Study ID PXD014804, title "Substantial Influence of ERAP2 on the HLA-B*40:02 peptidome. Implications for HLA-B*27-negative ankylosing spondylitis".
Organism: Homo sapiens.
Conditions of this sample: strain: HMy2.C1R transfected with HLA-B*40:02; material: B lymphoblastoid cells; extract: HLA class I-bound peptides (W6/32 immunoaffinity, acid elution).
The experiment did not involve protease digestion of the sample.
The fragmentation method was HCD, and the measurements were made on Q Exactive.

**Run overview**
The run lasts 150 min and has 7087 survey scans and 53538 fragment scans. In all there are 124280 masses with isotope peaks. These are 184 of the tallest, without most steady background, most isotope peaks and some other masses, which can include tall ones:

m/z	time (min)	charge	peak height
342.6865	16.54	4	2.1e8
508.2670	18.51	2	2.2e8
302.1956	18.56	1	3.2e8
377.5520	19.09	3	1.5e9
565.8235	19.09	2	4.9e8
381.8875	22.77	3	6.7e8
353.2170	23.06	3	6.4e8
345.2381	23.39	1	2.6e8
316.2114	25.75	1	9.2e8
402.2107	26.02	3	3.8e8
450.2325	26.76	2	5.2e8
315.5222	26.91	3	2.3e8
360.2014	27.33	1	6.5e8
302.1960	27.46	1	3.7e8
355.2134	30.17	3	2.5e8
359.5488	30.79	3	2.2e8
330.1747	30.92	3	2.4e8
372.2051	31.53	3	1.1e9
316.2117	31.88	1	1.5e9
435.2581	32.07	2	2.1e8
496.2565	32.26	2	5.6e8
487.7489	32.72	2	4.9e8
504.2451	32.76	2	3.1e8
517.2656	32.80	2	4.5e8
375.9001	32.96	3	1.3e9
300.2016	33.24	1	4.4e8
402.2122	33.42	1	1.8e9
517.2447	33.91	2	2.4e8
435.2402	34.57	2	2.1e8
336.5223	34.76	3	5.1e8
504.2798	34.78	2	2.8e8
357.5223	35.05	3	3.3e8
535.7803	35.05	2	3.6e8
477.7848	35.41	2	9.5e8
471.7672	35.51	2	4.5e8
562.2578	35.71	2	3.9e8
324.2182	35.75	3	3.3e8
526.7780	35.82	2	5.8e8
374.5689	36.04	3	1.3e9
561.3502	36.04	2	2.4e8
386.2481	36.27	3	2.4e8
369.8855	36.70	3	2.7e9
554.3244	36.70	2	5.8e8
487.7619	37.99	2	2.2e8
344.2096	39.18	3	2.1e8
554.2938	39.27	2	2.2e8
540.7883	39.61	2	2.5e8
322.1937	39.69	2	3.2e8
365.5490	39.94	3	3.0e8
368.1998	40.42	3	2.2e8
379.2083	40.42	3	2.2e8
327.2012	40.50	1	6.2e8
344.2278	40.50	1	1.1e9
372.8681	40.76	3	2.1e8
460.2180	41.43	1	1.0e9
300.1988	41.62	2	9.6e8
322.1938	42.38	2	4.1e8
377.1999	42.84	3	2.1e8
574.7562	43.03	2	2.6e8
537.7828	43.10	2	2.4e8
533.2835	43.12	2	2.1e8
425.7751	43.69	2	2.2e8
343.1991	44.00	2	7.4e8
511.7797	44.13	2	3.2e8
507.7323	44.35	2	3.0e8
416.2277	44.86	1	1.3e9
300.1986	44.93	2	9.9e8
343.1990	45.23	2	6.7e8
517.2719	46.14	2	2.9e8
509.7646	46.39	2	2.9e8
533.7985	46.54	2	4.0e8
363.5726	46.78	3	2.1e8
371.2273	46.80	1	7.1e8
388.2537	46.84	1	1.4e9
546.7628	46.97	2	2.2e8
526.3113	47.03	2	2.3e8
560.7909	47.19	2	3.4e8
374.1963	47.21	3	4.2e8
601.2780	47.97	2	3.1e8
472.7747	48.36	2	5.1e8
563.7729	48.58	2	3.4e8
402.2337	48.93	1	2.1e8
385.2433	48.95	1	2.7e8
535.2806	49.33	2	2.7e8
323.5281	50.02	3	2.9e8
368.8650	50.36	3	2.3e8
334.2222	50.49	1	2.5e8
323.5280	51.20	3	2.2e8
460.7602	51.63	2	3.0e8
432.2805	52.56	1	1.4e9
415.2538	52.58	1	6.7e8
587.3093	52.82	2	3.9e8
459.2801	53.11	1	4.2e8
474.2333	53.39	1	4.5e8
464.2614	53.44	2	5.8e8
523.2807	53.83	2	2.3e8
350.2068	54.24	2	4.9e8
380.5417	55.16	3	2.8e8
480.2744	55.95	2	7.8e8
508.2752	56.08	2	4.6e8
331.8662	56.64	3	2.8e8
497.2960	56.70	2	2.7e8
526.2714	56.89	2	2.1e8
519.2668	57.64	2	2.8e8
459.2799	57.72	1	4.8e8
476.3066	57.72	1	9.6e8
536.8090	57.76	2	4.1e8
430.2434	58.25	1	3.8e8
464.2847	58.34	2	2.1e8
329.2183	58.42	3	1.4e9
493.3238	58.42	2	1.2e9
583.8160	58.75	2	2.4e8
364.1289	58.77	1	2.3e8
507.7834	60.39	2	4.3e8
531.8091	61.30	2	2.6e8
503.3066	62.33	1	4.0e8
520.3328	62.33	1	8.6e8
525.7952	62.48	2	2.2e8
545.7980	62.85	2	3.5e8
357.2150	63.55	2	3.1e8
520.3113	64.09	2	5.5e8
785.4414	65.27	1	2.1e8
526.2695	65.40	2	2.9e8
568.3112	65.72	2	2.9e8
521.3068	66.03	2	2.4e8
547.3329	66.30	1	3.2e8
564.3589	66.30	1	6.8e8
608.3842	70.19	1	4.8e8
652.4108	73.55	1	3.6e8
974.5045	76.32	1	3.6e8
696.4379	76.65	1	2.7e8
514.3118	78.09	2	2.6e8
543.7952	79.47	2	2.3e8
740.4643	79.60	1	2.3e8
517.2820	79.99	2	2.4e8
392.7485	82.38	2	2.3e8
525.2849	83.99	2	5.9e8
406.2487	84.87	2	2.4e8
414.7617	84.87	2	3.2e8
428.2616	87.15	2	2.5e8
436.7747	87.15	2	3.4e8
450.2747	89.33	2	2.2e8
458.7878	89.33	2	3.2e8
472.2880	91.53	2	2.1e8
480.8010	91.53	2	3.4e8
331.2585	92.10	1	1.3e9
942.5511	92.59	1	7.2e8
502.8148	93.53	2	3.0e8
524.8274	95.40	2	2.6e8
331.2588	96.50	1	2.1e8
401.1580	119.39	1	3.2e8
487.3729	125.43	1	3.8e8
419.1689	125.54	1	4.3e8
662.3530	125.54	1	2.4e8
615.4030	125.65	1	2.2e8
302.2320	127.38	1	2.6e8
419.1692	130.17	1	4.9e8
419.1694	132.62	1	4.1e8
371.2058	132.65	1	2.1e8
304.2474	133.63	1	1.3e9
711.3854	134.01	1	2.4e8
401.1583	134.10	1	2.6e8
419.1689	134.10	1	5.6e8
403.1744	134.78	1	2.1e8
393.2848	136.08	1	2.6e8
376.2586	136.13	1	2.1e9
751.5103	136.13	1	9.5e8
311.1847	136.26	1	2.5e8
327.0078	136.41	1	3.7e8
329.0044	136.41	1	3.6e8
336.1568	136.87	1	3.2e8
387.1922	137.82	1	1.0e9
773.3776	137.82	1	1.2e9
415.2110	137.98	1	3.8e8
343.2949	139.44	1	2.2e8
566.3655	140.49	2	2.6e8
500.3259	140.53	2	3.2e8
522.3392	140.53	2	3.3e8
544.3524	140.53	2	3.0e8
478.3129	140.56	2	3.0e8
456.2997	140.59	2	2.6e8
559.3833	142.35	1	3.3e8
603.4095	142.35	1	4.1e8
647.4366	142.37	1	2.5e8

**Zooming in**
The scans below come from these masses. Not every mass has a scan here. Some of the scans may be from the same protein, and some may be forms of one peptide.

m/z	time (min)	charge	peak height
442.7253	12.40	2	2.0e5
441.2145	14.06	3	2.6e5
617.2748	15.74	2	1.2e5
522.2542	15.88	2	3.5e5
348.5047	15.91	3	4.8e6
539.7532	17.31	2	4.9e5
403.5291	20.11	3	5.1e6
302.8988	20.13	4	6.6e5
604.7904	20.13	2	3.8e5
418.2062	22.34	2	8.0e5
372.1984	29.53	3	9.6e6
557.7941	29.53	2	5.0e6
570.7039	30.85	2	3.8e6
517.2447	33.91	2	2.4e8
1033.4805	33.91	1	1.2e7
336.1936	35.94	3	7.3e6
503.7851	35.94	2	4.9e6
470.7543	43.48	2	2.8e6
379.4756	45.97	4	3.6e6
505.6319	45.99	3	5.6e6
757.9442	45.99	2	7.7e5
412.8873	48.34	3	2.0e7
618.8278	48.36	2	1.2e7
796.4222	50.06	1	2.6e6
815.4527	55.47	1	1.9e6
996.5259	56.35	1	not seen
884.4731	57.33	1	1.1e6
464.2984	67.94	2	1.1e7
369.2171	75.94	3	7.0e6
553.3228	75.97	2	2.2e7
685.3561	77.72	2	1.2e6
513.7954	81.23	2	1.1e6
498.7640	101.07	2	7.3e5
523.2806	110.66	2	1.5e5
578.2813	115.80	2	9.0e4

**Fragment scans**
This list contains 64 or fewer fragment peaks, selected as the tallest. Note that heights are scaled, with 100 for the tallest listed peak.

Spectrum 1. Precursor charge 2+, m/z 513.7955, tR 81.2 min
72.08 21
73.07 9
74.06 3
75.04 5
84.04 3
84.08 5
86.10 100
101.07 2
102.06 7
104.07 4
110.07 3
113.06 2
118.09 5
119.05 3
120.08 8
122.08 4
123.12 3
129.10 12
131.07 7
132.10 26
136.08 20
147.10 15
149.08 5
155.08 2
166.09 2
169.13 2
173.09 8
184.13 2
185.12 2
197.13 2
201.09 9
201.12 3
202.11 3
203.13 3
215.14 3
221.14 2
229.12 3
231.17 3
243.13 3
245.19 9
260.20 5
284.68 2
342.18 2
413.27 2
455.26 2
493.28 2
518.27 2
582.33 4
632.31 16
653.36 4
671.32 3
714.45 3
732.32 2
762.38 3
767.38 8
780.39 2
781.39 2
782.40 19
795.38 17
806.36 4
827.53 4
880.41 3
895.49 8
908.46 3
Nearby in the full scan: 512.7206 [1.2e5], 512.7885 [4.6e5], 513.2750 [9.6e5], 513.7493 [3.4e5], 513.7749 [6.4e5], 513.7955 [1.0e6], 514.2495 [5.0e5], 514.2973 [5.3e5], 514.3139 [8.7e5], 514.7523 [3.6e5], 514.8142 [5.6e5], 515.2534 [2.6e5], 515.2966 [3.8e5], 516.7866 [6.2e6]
Proposed peptide: KEGPGLAELL, 0.90
Matched peaks: 84.04 is imm(E-18), 84.08 is imm(K-17), 86.10 is imm(L/I), 102.06 is imm(E), 132.10 is y1, 245.19 is y2, 582.33 is b6, 653.36 is b7, 782.40 is b8, 895.49 is b9

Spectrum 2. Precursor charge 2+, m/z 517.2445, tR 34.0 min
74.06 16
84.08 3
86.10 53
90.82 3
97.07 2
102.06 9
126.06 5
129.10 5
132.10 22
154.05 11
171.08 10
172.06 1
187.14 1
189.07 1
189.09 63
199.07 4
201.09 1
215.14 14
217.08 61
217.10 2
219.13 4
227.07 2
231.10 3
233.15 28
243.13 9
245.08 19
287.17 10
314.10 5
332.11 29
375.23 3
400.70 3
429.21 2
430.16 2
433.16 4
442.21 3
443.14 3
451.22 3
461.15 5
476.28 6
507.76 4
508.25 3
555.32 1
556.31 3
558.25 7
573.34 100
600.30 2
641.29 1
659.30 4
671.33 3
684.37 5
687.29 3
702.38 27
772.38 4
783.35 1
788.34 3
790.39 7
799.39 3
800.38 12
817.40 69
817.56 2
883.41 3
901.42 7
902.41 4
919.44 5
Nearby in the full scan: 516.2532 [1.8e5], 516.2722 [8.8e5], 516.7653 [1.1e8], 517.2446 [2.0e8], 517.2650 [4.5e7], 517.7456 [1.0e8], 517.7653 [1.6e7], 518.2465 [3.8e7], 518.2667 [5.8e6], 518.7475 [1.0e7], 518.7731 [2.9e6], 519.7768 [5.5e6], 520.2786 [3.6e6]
Proposed peptide: SEDEPTRSL, 0.99
Matched peaks: 74.06 is imm(T), 86.10 is imm(L/I), 102.06 is imm(E), 132.10 is y1, 189.09 is a2, 199.07 is b2-18, 217.08 is b2, 219.13 is y2, 227.07 is int ED-18, 245.08 is int ED, 287.17 is y5^2+, 314.10 is b3-18, 332.11 is b3, 375.23 is y3, 400.70 is y7-17^2+, 433.16 is a4, 443.14 is b4-18, 461.15 is b4, 476.28 is y4, 555.32 is y5-18, 556.31 is y5-17, 573.34 is y5, 684.37 is y6-18, 702.38 is y6, 799.39 is y7-18, 800.38 is y7-17, 817.40 is y7

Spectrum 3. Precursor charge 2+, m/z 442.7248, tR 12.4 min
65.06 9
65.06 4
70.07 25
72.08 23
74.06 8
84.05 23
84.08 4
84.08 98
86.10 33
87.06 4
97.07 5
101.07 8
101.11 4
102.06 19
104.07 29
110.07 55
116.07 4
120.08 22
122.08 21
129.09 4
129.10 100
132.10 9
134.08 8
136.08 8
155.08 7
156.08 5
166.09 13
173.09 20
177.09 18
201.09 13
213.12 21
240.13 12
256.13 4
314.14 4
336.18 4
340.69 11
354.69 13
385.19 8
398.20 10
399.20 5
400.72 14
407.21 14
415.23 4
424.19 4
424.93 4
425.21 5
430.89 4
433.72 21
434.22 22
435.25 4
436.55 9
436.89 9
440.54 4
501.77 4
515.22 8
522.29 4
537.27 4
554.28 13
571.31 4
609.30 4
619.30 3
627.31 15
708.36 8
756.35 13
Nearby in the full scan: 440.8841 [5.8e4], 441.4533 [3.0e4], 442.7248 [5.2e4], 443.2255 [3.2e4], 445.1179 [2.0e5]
Proposed peptide: KELEAHSA, 0.90
Matched peaks: 84.05 is imm(E-18), 84.08 is imm(K-17), 86.10 is imm(L/I), 101.11 is a1, 102.06 is imm(E), 110.07 is imm(H), 177.09 is y2, 240.13 is b2-18, 314.14 is y3, 354.69 is b6^2+, 385.19 is y4, 398.20 is b7^2+, 433.72 is precursor-18^2+, 434.22 is precursor-17^2+, 554.28 is b5-17, 571.31 is b5, 609.30 is y6-18, 627.31 is y6, 708.36 is b6, 756.35 is y7

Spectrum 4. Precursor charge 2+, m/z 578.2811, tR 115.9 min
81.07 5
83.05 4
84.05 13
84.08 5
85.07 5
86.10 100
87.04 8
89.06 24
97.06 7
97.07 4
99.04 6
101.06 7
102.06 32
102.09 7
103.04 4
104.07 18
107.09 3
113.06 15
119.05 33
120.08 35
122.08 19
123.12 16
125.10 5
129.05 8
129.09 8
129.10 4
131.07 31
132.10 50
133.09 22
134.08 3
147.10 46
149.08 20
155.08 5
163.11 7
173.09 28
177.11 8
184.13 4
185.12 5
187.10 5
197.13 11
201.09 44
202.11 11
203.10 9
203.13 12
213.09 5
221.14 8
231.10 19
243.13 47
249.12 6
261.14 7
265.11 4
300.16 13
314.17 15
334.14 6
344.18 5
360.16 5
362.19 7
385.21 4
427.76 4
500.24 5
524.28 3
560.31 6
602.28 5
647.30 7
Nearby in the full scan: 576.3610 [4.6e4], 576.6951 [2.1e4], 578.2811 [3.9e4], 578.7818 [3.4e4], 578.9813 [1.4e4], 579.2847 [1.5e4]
Proposed peptide: AEIADFFTEL, 0.99
Matched peaks: 84.05 is imm(E-18), 86.10 is imm(L/I), 102.06 is imm(E), 120.08 is imm(F), 132.10 is y1, 173.09 is a2, 201.09 is b2, 243.13 is y2-18, 261.14 is y2, 300.16 is int IAD, 314.17 is b3, 334.14 is int ADF, 344.18 is y3-18, 362.19 is y3, 385.21 is b4, 500.24 is b5, 647.30 is b6

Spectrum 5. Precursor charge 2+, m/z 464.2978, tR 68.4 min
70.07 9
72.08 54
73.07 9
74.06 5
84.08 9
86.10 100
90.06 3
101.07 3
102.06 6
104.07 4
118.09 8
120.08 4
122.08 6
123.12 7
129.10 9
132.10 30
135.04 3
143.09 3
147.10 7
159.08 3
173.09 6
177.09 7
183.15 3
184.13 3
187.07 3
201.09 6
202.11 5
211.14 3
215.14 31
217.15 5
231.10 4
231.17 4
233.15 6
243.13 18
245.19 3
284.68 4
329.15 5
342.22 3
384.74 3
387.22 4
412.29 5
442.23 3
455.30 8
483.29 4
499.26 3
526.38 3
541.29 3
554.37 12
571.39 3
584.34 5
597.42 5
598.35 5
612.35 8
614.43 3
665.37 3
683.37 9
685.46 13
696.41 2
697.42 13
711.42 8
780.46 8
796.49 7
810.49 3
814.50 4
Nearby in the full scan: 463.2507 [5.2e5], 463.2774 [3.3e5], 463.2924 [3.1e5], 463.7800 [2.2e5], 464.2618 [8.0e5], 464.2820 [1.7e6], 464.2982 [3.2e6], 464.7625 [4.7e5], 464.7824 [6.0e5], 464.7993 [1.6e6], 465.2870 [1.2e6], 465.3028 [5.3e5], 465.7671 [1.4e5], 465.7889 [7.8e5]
Proposed peptide: LEAAKALVL, 0.99
Matched peaks: 72.08 is imm(V), 84.08 is imm(K-17), 86.10 is imm(L/I), 102.06 is imm(E), 132.10 is y1, 173.09 is int EA-28, 201.09 is int EA, 215.14 is a2, 231.17 is y2, 243.13 is b2, 342.22 is int AAKA, 412.29 is int KALV, 455.30 is precursor-18^2+, 584.34 is b6, 614.43 is y6, 685.46 is y7, 697.42 is b7, 796.49 is b8, 814.50 is y8

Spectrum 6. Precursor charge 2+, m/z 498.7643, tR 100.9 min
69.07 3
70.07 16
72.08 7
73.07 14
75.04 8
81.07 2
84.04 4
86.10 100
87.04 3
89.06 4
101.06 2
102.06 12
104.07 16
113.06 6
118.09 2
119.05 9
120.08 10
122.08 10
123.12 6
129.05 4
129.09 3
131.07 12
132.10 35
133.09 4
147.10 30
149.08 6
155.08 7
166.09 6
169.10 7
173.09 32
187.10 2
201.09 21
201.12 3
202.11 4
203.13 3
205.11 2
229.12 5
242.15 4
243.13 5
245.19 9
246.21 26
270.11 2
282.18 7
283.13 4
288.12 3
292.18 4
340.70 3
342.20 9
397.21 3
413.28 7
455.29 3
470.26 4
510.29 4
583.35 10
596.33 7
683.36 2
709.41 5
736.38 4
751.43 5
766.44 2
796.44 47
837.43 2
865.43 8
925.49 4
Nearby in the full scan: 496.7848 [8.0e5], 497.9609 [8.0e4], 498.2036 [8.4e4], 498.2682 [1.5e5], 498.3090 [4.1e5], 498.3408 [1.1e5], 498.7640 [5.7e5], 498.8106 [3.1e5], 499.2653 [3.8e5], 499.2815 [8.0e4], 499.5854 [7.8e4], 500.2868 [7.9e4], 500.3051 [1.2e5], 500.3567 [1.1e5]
Proposed peptide: unassigned

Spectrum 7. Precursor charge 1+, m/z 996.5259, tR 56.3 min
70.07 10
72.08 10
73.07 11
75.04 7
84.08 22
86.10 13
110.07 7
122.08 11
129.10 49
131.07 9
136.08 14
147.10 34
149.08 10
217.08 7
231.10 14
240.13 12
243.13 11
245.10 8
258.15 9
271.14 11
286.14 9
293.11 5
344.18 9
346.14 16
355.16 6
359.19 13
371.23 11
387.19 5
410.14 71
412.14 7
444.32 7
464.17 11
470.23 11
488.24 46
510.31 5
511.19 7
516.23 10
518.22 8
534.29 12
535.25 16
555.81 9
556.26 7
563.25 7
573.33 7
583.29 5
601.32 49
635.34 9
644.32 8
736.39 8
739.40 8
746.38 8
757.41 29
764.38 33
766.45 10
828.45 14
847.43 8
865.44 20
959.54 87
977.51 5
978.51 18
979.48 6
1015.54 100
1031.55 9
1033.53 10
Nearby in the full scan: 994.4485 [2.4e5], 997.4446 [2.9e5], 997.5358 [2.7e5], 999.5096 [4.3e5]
Proposed peptide: TEKEIYTL, 0.99
Matched peaks: 84.08 is imm(K-17), 86.10 is imm(L/I), 136.08 is imm(Y), 231.10 is b2, 359.19 is b3, 371.23 is int KEI, 387.19 is int EKE, 470.23 is b4-18, 488.24 is b4, 534.29 is int KEIY, 573.33 is a5, 601.32 is b5, 736.39 is a6, 764.38 is b6, 847.43 is b7-18, 865.44 is b7, 978.51 is precursor-18

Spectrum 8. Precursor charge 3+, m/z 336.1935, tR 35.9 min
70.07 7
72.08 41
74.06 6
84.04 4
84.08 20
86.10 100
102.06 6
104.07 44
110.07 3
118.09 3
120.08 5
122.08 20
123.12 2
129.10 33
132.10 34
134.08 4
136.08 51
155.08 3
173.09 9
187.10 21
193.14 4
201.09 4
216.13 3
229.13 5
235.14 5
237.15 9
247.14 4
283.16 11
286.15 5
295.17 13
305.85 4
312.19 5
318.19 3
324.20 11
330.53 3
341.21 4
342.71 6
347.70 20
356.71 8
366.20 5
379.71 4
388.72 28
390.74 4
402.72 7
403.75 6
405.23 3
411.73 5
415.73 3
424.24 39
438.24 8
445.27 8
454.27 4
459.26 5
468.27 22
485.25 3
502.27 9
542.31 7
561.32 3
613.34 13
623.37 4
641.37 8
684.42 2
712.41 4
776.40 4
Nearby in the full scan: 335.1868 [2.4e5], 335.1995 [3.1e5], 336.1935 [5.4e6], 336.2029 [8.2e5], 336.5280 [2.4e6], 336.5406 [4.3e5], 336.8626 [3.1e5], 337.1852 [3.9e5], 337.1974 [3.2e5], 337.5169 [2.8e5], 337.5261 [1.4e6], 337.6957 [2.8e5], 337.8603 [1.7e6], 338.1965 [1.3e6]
Proposed peptide: AERGAKVYL, 0.99
Matched peaks: 72.08 is imm(V), 84.04 is imm(E-18), 84.08 is imm(K-17), 86.10 is imm(L/I), 102.06 is imm(E), 132.10 is y1, 136.08 is imm(Y), 173.09 is a2, 201.09 is b2, 286.15 is int ER, 295.17 is y2, 347.70 is b7-18^2+, 356.71 is b7^2+, 403.75 is y7^2+, 438.24 is b8^2+, 459.26 is y8-18^2+, 468.27 is y8^2+, 485.25 is b5, 613.34 is b6, 684.42 is a7, 712.41 is b7

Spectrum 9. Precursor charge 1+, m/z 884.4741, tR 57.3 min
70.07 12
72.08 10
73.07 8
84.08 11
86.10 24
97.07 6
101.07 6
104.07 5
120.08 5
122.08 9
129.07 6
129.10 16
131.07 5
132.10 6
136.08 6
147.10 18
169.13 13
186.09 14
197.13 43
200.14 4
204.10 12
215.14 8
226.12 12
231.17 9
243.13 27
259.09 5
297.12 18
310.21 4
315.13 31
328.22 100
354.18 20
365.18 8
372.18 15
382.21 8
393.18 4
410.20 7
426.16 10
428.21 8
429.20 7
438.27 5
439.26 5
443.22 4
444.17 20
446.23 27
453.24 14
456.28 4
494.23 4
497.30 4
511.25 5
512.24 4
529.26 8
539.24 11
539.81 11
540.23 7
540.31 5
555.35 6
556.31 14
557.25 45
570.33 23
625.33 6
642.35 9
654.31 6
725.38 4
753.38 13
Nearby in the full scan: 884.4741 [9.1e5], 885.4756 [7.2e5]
Proposed peptide: IEEGQPVL, 0.98
Matched peaks: 70.07 is imm(P), 72.08 is imm(V), 86.10 is imm(L/I), 101.07 is imm(Q), 132.10 is y1, 169.13 is int PV-28, 186.09 is int GQ, 197.13 is int PV, 215.14 is a2, 226.12 is int QP, 231.17 is y2, 243.13 is b2, 259.09 is int EE, 297.12 is int EGQ-18, 310.21 is y3-18, 315.13 is int EGQ, 328.22 is y3, 372.18 is b3, 382.21 is int GQPV, 429.20 is b4, 438.27 is y4-18, 439.26 is y4-17, 444.17 is int EEGQ, 456.28 is y4, 529.26 is a5, 539.24 is b5-18, 540.23 is b5-17, 557.25 is b5, 642.35 is y6, 654.31 is b6, 725.38 is a7, 753.38 is b7

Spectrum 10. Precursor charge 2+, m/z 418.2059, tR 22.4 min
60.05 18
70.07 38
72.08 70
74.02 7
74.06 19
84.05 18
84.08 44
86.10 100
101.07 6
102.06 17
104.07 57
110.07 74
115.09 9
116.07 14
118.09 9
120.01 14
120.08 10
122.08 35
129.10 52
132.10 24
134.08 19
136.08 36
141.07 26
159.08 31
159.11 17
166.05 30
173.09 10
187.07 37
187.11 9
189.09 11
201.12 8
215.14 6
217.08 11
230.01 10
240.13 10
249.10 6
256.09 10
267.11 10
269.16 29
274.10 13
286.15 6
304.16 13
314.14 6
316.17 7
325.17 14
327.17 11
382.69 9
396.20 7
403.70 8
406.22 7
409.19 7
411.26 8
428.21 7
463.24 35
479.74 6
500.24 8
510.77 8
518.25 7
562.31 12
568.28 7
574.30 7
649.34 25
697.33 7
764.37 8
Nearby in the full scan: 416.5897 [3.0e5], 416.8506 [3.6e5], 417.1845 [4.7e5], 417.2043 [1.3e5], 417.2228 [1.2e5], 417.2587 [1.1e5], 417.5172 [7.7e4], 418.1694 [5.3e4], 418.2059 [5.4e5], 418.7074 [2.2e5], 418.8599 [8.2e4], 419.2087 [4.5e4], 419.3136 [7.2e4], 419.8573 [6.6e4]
Proposed peptide: ADSVGHHL, 0.99
Matched peaks: 60.05 is imm(S), 72.08 is imm(V), 86.10 is imm(L/I), 110.07 is imm(H), 132.10 is y1, 159.08 is a2, 159.11 is int SV-28, 187.07 is b2, 187.11 is int SV, 256.09 is b3-18, 269.16 is y2, 274.10 is b3, 316.17 is y6-18^2+, 325.17 is y6^2+, 382.69 is y7^2+, 406.22 is y3, 463.24 is y4, 562.31 is y5, 649.34 is y6, 764.37 is y7

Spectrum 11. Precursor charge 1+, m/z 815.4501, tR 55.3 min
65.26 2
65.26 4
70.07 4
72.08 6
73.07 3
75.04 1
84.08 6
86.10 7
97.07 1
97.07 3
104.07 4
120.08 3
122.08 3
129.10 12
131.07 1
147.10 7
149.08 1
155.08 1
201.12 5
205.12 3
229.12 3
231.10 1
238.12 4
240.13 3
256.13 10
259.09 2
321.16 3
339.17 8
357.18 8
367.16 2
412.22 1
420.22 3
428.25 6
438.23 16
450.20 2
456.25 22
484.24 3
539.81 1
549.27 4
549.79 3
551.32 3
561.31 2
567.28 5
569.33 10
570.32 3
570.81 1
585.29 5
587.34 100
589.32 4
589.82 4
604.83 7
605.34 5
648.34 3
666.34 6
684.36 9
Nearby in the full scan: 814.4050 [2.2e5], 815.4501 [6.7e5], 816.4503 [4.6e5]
Proposed peptide: LDQVEVL, 0.85; alternatively none of these, 0.15
Matched peaks: 72.08 is imm(V), 86.10 is imm(L/I), 201.12 is a2, 229.12 is b2, 357.18 is b3, 428.25 is a4, 438.23 is b4-18, 456.25 is b4, 567.28 is b5-18, 569.33 is y5-18, 570.32 is y5-17, 585.29 is b5, 587.34 is y5, 666.34 is b6-18, 684.36 is b6

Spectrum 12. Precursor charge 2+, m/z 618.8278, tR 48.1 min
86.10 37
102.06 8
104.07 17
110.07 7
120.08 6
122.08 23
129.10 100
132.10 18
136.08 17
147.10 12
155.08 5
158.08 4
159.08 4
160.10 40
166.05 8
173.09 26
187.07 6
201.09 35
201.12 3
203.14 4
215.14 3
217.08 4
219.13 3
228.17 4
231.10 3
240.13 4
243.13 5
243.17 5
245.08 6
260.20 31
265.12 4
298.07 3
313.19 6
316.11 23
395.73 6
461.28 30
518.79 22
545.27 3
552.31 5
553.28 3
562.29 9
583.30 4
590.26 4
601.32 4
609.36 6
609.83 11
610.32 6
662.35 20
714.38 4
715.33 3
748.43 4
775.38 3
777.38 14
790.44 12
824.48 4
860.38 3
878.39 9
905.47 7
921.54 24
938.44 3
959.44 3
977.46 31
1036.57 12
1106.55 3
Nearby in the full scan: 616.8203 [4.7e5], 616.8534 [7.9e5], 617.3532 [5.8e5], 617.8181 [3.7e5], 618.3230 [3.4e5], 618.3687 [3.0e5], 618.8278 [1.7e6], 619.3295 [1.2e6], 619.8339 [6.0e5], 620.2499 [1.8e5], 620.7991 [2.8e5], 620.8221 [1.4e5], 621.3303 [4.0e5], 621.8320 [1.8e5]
Proposed peptide: AEDPSKSYVKL, 0.99
Matched peaks: 86.10 is imm(L/I), 102.06 is imm(E), 132.10 is y1, 136.08 is imm(Y), 173.09 is a2, 201.09 is b2, 217.08 is int ED-28, 228.17 is int VK, 243.17 is y2-17, 245.08 is int ED, 260.20 is y2, 313.19 is int PSK, 316.11 is b3, 461.28 is y8^2+, 518.79 is y9^2+, 553.28 is b10^2+, 583.30 is y10^2+, 609.36 is y5, 609.83 is precursor-18^2+, 610.32 is precursor-17^2+, 662.35 is int PSKSYV, 715.33 is b7, 824.48 is y7, 860.38 is b8-18, 878.39 is b8, 921.54 is y8, 959.44 is b9-18, 977.46 is b9, 1036.57 is y9

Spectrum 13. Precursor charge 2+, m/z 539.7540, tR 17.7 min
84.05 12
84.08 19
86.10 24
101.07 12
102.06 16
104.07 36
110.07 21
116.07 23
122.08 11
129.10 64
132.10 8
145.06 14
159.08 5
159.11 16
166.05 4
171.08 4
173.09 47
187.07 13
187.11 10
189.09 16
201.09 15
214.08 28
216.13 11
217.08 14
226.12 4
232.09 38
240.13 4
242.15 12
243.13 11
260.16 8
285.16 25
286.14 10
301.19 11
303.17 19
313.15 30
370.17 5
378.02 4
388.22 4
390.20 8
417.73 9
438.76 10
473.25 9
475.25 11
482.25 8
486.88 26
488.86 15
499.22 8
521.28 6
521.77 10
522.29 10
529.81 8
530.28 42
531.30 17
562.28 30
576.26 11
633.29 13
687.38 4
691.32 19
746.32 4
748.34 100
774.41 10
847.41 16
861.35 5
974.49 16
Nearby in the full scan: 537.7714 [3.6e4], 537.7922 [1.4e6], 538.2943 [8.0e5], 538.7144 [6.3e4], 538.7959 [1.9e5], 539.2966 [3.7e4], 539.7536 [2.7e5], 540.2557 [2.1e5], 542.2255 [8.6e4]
Proposed peptide: SGSVGESSSKGP, 0.99
Matched peaks: 84.05 is imm(E-18), 84.08 is imm(K-17), 102.06 is imm(E), 116.07 is y1, 145.06 is b2, 173.09 is y2, 214.08 is b3-18, 232.09 is b3, 285.16 is int SSK-18, 286.14 is int VGE, 301.19 is y3, 303.17 is int SSK, 313.15 is b4-18, 370.17 is b5-18, 388.22 is y4, 390.20 is int SSSK, 475.25 is y5, 499.22 is b6-18, 562.28 is y6, 691.32 is y7, 748.34 is y8, 847.41 is y9

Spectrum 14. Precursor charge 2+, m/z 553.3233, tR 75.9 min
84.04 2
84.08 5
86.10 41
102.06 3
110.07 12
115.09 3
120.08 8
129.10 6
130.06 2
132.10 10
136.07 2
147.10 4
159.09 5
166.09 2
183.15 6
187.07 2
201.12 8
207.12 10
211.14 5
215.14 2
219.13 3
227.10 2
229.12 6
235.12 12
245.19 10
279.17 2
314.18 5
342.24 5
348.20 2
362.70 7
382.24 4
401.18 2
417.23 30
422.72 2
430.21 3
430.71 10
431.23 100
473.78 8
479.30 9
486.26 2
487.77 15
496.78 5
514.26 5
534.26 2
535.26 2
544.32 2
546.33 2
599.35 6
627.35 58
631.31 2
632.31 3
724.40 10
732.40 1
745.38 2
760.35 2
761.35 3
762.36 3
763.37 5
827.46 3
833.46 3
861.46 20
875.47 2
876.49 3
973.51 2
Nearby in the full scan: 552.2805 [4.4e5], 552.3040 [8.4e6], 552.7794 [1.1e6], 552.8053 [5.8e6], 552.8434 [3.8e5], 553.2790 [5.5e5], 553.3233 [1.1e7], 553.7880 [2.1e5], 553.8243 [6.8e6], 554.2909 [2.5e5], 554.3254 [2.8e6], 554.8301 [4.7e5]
Proposed peptide: RDELLPHIL, 0.99
Matched peaks: 84.04 is imm(E-18), 86.10 is imm(L/I), 102.06 is imm(E), 110.07 is imm(H), 132.10 is y1, 183.15 is int LP-28, 207.12 is int PH-28, 211.14 is int LP, 235.12 is int PH, 245.19 is y2, 314.18 is b5^2+, 348.20 is int LPH, 362.70 is b6^2+, 382.24 is y3, 401.18 is b3, 422.72 is b7-17^2+, 431.23 is b7^2+, 479.30 is y4, 487.77 is b8^2+, 514.26 is b4, 544.32 is precursor-18^2+, 599.35 is a5, 627.35 is b5, 724.40 is b6, 833.46 is a7, 861.46 is b7

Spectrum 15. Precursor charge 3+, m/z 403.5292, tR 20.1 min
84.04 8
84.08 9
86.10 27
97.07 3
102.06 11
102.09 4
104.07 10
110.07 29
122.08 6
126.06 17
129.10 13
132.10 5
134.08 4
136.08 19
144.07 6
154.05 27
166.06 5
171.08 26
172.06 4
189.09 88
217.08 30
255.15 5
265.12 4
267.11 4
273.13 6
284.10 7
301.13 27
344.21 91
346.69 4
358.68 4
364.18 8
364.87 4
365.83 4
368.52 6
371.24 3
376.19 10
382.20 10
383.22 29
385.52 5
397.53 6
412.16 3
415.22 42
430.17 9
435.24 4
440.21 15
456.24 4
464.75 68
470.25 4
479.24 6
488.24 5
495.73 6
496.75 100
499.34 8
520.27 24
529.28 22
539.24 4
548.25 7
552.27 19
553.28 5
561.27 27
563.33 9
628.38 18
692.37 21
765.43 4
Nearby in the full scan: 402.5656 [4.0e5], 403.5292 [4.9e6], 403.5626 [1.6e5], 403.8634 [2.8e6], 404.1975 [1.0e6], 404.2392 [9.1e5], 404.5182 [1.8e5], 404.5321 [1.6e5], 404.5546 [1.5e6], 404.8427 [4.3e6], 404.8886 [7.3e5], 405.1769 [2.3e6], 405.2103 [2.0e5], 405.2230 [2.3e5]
Proposed peptide: SEYHEKRM(ox)L, 0.99
Matched peaks: 84.04 is imm(E-18), 84.08 is imm(K-17), 86.10 is imm(L/I), 102.06 is imm(E), 110.07 is imm(H), 132.10 is y1, 136.08 is imm(Y), 189.09 is a2, 217.08 is b2, 267.11 is int HE, 273.13 is int YH-28, 301.13 is int YH, 346.69 is y5^2+, 371.24 is y3-64, 382.20 is precursor-64^3+, 383.22 is y6-64^2+, 397.53 is precursor-18^3+, 412.16 is int EYH-18, 415.22 is y6^2+, 430.17 is int EYH, 435.24 is y3, 464.75 is y7-64^2+, 488.24 is y7-17^2+, 496.75 is y7^2+, 499.34 is y4-64, 529.28 is y8-64^2+, 539.24 is b8^2+, 552.27 is y8-18^2+, 561.27 is y8^2+, 563.33 is y4, 628.38 is y5-64, 692.37 is y5

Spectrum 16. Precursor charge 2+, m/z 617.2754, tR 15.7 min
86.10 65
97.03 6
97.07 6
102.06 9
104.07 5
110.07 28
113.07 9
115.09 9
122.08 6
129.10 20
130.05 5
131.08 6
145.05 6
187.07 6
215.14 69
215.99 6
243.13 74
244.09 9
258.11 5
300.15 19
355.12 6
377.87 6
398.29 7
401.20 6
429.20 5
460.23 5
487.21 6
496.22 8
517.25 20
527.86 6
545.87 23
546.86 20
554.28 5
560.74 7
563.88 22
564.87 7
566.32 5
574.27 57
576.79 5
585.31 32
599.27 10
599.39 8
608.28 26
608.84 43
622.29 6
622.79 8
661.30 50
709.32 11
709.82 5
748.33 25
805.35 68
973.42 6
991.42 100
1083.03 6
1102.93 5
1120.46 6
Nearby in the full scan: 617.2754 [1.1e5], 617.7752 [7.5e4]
Proposed peptide: LEGEGSSGGGGRGGG, 0.99
Matched peaks: 86.10 is imm(L/I), 102.06 is imm(E), 187.07 is int EG, 215.14 is a2, 243.13 is b2, 244.09 is int GEG, 300.15 is b3, 401.20 is a4, 429.20 is b4, 460.23 is y6, 487.21 is y13-18^2+, 496.22 is y13^2+, 517.25 is y7, 560.74 is y14^2+, 574.27 is y8, 608.28 is precursor-18^2+, 661.30 is y9, 748.33 is y10, 805.35 is y11, 973.42 is y13-18, 991.42 is y13, 1120.46 is y14

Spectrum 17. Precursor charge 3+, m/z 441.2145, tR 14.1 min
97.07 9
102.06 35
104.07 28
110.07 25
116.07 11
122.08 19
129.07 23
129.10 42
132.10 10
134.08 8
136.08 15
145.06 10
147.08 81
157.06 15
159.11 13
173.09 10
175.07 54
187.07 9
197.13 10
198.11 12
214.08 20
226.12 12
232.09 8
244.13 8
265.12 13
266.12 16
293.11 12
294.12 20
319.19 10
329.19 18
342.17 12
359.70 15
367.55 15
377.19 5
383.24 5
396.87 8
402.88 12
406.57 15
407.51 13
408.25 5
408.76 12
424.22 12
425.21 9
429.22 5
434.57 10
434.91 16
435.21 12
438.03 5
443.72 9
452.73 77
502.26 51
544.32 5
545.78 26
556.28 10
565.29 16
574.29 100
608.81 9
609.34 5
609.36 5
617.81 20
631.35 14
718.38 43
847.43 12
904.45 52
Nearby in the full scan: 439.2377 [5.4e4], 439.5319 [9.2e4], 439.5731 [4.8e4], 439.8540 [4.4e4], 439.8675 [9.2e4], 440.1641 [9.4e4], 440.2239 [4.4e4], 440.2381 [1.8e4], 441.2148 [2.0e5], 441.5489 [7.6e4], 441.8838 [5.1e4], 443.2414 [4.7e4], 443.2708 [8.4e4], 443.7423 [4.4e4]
Against scan 13, this peptide measures about 243.13 Da heavier. Moved by the same mass: that scan's y3 to 544.32 (y5 here), y4 to 631.35 (y6 here), y5 to 718.38 (y7 here).
Proposed peptide: SSGSVGESSSKGPR, 0.99
Matched peaks: 102.06 is imm(E), 145.06 is int SG, 147.08 is a2, 157.06 is b2-18, 175.07 is b2, 187.07 is int GE, 214.08 is b3-18, 226.12 is int GSV-18, 232.09 is b3, 244.13 is int GSV, 329.19 is y3, 359.70 is y7^2+, 424.22 is y8^2+, 435.21 is precursor-18^3+, 443.72 is y9-18^2+, 452.73 is y9^2+, 502.26 is y10^2+, 544.32 is y5, 545.78 is y11^2+, 565.29 is y12-18^2+, 574.29 is y12^2+, 608.81 is y13-18^2+, 617.81 is y13^2+, 631.35 is y6, 718.38 is y7, 847.43 is y8, 904.45 is y9

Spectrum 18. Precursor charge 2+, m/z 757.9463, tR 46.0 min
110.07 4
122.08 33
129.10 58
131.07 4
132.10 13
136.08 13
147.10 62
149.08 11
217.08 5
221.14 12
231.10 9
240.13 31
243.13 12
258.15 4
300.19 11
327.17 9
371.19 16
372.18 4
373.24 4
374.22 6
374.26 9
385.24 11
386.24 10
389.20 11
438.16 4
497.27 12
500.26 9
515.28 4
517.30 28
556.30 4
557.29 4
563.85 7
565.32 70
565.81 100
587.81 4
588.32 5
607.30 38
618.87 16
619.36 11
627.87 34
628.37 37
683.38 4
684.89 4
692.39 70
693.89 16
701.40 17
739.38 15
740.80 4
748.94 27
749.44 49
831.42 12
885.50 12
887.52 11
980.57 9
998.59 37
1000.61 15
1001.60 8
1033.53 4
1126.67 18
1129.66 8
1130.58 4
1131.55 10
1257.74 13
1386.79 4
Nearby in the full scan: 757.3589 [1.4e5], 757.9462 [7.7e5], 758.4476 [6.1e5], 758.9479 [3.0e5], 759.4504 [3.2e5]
Proposed peptide: KEKELEKIKQEL, 0.99
Matched peaks: 132.10 is y1, 240.13 is b2-18, 243.13 is y2-18, 258.15 is b2, 371.19 is y3-18, 372.18 is y3-17, 386.24 is b3, 389.20 is y3, 497.27 is b4-18, 515.28 is b4, 517.30 is y4, 563.85 is b9^2+, 565.32 is y9^2+, 618.87 is b10-18^2+, 619.36 is b10-17^2+, 627.87 is b10^2+, 628.37 is b5, 683.38 is b11-18^2+, 684.89 is y11-18^2+, 692.39 is b11^2+, 693.89 is y11^2+, 748.94 is precursor-18^2+, 749.44 is precursor-17^2+, 885.50 is b7, 887.52 is y7, 980.57 is b8-18, 998.59 is b8, 1000.61 is y8, 1126.67 is b9, 1129.66 is y9, 1257.74 is y10, 1386.79 is y11

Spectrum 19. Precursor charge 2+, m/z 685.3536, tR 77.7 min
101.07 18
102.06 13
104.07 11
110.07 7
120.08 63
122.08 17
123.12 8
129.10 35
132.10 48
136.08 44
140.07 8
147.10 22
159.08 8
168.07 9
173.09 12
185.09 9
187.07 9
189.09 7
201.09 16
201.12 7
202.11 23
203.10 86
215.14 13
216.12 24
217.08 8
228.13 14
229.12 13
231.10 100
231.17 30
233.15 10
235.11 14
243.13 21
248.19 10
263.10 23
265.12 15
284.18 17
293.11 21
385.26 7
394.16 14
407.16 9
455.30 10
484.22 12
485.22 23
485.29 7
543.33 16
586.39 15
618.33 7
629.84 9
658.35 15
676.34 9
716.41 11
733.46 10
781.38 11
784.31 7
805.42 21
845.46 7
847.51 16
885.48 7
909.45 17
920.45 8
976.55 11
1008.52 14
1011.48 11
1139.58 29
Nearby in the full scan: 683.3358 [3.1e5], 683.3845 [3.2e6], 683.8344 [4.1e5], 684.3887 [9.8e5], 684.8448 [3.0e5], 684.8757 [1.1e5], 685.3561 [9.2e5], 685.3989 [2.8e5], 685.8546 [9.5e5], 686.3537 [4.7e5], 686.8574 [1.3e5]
Proposed peptide: TEYENFKVQVL, 0.99
Matched peaks: 101.07 is imm(Q), 102.06 is imm(E), 120.08 is imm(F), 132.10 is y1, 136.08 is imm(Y), 203.10 is a2, 228.13 is int VQ, 231.10 is b2, 231.17 is y2, 265.12 is int EY-28, 293.11 is int EY, 394.16 is b3, 407.16 is int YEN, 455.30 is int KVQV, 586.39 is y5, 733.46 is y6, 784.31 is b6, 847.51 is y7, 976.55 is y8, 1011.48 is b8

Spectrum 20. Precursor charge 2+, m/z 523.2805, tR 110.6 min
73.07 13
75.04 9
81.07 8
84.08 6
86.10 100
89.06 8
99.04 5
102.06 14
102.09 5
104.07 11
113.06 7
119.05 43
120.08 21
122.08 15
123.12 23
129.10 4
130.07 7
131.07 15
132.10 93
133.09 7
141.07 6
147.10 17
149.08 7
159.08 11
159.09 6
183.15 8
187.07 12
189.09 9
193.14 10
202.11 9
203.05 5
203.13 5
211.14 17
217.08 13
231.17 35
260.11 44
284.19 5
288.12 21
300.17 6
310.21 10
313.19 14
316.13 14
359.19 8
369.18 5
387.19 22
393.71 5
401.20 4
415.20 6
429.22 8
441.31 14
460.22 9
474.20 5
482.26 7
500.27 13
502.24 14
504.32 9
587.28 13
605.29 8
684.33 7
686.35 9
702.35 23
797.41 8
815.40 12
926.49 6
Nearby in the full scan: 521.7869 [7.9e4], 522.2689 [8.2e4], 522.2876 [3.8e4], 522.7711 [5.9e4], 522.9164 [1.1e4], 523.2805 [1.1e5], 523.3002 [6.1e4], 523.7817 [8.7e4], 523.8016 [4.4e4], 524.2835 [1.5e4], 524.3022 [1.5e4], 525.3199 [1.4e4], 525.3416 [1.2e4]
Proposed peptide: SEAVIWEVL, 0.99
Matched peaks: 86.10 is imm(L/I), 102.06 is imm(E), 132.10 is y1, 159.09 is imm(W), 189.09 is a2, 217.08 is b2, 231.17 is y2, 288.12 is b3, 359.19 is a4, 369.18 is b4-18, 387.19 is b4, 415.20 is int WEV, 429.22 is int IWE, 482.26 is b5-18, 500.27 is b5, 686.35 is b6, 815.40 is b7

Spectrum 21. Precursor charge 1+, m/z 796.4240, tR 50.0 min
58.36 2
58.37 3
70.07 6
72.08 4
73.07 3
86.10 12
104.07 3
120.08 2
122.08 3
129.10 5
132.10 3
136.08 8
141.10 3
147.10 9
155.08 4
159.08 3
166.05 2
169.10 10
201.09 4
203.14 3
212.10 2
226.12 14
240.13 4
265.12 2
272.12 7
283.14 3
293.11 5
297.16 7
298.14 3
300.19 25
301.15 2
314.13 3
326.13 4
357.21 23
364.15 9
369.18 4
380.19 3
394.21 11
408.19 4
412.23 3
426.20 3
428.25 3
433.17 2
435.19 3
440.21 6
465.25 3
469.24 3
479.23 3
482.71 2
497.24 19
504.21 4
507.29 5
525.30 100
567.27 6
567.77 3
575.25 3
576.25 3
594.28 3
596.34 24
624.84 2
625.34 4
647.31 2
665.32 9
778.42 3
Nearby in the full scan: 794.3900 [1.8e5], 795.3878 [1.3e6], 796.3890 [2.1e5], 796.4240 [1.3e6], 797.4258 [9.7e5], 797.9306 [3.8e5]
Proposed peptide: AEAPAGPAL, 0.99
Matched peaks: 70.07 is imm(P), 86.10 is imm(L/I), 132.10 is y1, 141.10 is int AP-28, 155.08 is int GP, 169.10 is int AP, 201.09 is b2, 203.14 is y2, 226.12 is int PAG, 240.13 is int APA, 272.12 is b3, 297.16 is int APAG, 298.14 is int EAP, 300.19 is y3, 357.21 is y4, 369.18 is b4, 394.21 is int PAGPA, 428.25 is y5, 440.21 is b5, 469.24 is a6, 479.23 is b6-18, 497.24 is b6, 525.30 is y6, 596.34 is y7, 647.31 is b8-18, 665.32 is b8

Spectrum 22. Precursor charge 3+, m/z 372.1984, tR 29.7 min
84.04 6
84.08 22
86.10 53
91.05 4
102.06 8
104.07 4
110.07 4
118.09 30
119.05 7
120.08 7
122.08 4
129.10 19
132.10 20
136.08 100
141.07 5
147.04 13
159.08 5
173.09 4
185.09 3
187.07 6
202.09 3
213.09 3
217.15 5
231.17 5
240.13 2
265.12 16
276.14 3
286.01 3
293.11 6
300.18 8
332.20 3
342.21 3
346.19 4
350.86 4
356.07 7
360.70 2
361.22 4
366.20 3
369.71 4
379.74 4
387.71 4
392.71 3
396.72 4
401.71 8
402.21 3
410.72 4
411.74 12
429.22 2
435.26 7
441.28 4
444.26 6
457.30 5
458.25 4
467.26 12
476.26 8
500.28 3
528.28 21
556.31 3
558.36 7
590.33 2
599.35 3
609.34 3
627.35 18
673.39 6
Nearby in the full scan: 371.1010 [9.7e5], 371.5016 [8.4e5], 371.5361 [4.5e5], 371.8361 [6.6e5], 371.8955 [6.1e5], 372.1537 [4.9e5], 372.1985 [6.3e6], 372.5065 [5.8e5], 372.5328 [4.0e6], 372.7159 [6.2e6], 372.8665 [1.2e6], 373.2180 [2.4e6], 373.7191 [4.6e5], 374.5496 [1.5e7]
Proposed peptide: YETSKM(ox)KVL, 0.99
Matched peaks: 84.04 is imm(E-18), 84.08 is imm(K-17), 86.10 is imm(L/I), 102.06 is imm(E), 132.10 is y1, 136.08 is imm(Y), 231.17 is y2, 265.12 is a2, 276.14 is int KM(ox), 293.11 is b2, 350.86 is precursor-64^3+, 361.22 is y6^2+, 366.20 is precursor-18^3+, 379.74 is y7-64^2+, 411.74 is y7^2+, 444.26 is y8-64^2+, 467.26 is y8-18^2+, 476.26 is y8^2+

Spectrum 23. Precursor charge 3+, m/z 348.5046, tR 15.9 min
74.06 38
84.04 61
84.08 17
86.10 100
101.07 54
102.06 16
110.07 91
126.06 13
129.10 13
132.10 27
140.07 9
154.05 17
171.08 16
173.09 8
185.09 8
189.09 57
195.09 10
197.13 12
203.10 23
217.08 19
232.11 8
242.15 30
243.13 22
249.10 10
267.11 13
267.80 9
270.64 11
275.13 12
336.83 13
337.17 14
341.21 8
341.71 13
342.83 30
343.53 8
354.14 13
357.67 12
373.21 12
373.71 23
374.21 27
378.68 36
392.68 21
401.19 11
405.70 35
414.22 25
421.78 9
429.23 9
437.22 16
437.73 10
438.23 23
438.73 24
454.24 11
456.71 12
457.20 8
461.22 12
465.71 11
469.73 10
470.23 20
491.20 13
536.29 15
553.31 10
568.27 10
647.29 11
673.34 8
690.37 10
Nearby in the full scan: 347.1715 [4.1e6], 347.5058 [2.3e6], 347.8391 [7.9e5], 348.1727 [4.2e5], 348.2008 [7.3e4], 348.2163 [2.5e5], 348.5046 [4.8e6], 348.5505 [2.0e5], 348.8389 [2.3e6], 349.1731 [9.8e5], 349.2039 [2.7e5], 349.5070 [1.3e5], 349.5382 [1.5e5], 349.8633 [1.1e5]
Proposed peptide: SEHHVGHQL, 0.99
Matched peaks: 84.04 is imm(E-18), 86.10 is imm(L/I), 101.07 is imm(Q), 102.06 is imm(E), 110.07 is imm(H), 132.10 is y1, 189.09 is a2, 195.09 is int GH, 217.08 is b2, 242.15 is y2-18, 243.13 is y2-17, 249.10 is int EH-18, 267.11 is int EH, 275.13 is int HH, 342.83 is precursor-17^3+, 354.14 is b3, 392.68 is b7^2+, 405.70 is y7-17^2+, 414.22 is y7^2+, 437.22 is y4-17, 454.24 is y4, 456.71 is b8^2+, 469.73 is y8-18^2+, 491.20 is b4, 536.29 is y5-17, 553.31 is y5, 647.29 is b6, 673.34 is y6-17, 690.37 is y6

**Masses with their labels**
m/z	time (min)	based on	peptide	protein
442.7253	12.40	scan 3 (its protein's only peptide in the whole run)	KELEAHSA	MYBBP1A (rests on one peptide)
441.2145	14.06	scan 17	SSGSVGESSSKGPR	KRT10 (or a close relative), a contaminant
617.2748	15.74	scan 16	LEGEGSSGGGGRGGG	KRT10 (or a close relative), a contaminant
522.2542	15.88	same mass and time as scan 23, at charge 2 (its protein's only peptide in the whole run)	SEHHVGHQL	ARB2BP (rests on one peptide)
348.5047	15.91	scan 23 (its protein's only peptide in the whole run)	SEHHVGHQL	ARB2BP (rests on one peptide)
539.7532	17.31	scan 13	SGSVGESSSKGP	KRT10 (or a close relative), a contaminant
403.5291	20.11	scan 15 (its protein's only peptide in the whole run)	SEYHEKRM(ox)L	HDHD5 (rests on one peptide)
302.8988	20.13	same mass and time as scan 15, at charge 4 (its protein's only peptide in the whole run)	SEYHEKRM(ox)L	HDHD5 (rests on one peptide)
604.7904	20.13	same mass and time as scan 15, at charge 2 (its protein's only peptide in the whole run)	SEYHEKRM(ox)L	HDHD5 (rests on one peptide)
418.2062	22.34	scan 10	ADSVGHHL	TNPO1 (or a close relative)
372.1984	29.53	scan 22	YETSKM(ox)KVL	MAGED2
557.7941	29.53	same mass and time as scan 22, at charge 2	YETSKM(ox)KVL	MAGED2
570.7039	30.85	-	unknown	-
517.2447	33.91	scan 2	SEDEPTRSL	TNPO1 (or a close relative)
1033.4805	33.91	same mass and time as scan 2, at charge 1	SEDEPTRSL	TNPO1 (or a close relative)
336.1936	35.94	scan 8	AERGAKVYL	PGS1
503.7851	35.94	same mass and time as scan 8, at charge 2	AERGAKVYL	PGS1
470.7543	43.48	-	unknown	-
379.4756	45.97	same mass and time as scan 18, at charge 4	KEKELEKIKQEL	PRRC2B
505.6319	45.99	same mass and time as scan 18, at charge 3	KEKELEKIKQEL	PRRC2B
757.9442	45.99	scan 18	KEKELEKIKQEL	PRRC2B
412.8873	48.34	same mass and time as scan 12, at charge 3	AEDPSKSYVKL	HAT1
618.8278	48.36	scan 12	AEDPSKSYVKL	HAT1
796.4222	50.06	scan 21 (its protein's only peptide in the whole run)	AEAPAGPAL	NCBP3 (rests on one peptide)
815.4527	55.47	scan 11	LDQVEVL	-
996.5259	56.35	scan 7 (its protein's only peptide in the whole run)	TEKEIYTL	TRMT13 (rests on one peptide)
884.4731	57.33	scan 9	IEEGQPVL	RASAL3
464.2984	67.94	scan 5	LEAAKALVL	STAT6
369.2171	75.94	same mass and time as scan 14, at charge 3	RDELLPHIL	TNPO1
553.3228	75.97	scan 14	RDELLPHIL	TNPO1
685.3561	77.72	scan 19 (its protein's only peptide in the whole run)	TEYENFKVQVL	FOCAD (rests on one peptide)
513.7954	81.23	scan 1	KEGPGLAELL	VPS51
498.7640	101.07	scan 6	unknown	-
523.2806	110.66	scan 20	SEAVIWEVL	MAGED2 (or a close relative)
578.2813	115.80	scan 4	AEIADFFTEL	PGS1

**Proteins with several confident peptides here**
- Scans 2, 10 and 14: 3 peptides of Transportin-1 (TNPO1, Q92973). These scans cover residues 67-75, 399-407 and 557-564 of its 898 residues. 2 of the peptides could also come from a close relative.
- Scans 4 and 8: 2 peptides of CDP-diacylglycerol--glycerol-3-phosphate 3-phosphatidyltransferase, mitochondrial (PGS1, Q32NB8). These scans cover residues 256-265 and 376-384 of its 556 residues.
- Scans 13, 16 and 17: 3 peptides of Keratin, type I cytoskeletal 10 (KRT10, P13645), a common contaminant. These scans cover residues 453-467 and 570-583 of its 584 residues.
- Scans 20 and 22: 2 peptides of Melanoma-associated antigen D2 (MAGED2, Q9UNF1). These scans cover residues 387-395 and 449-457 of its 606 residues. 1 of the peptides could also come from a close relative.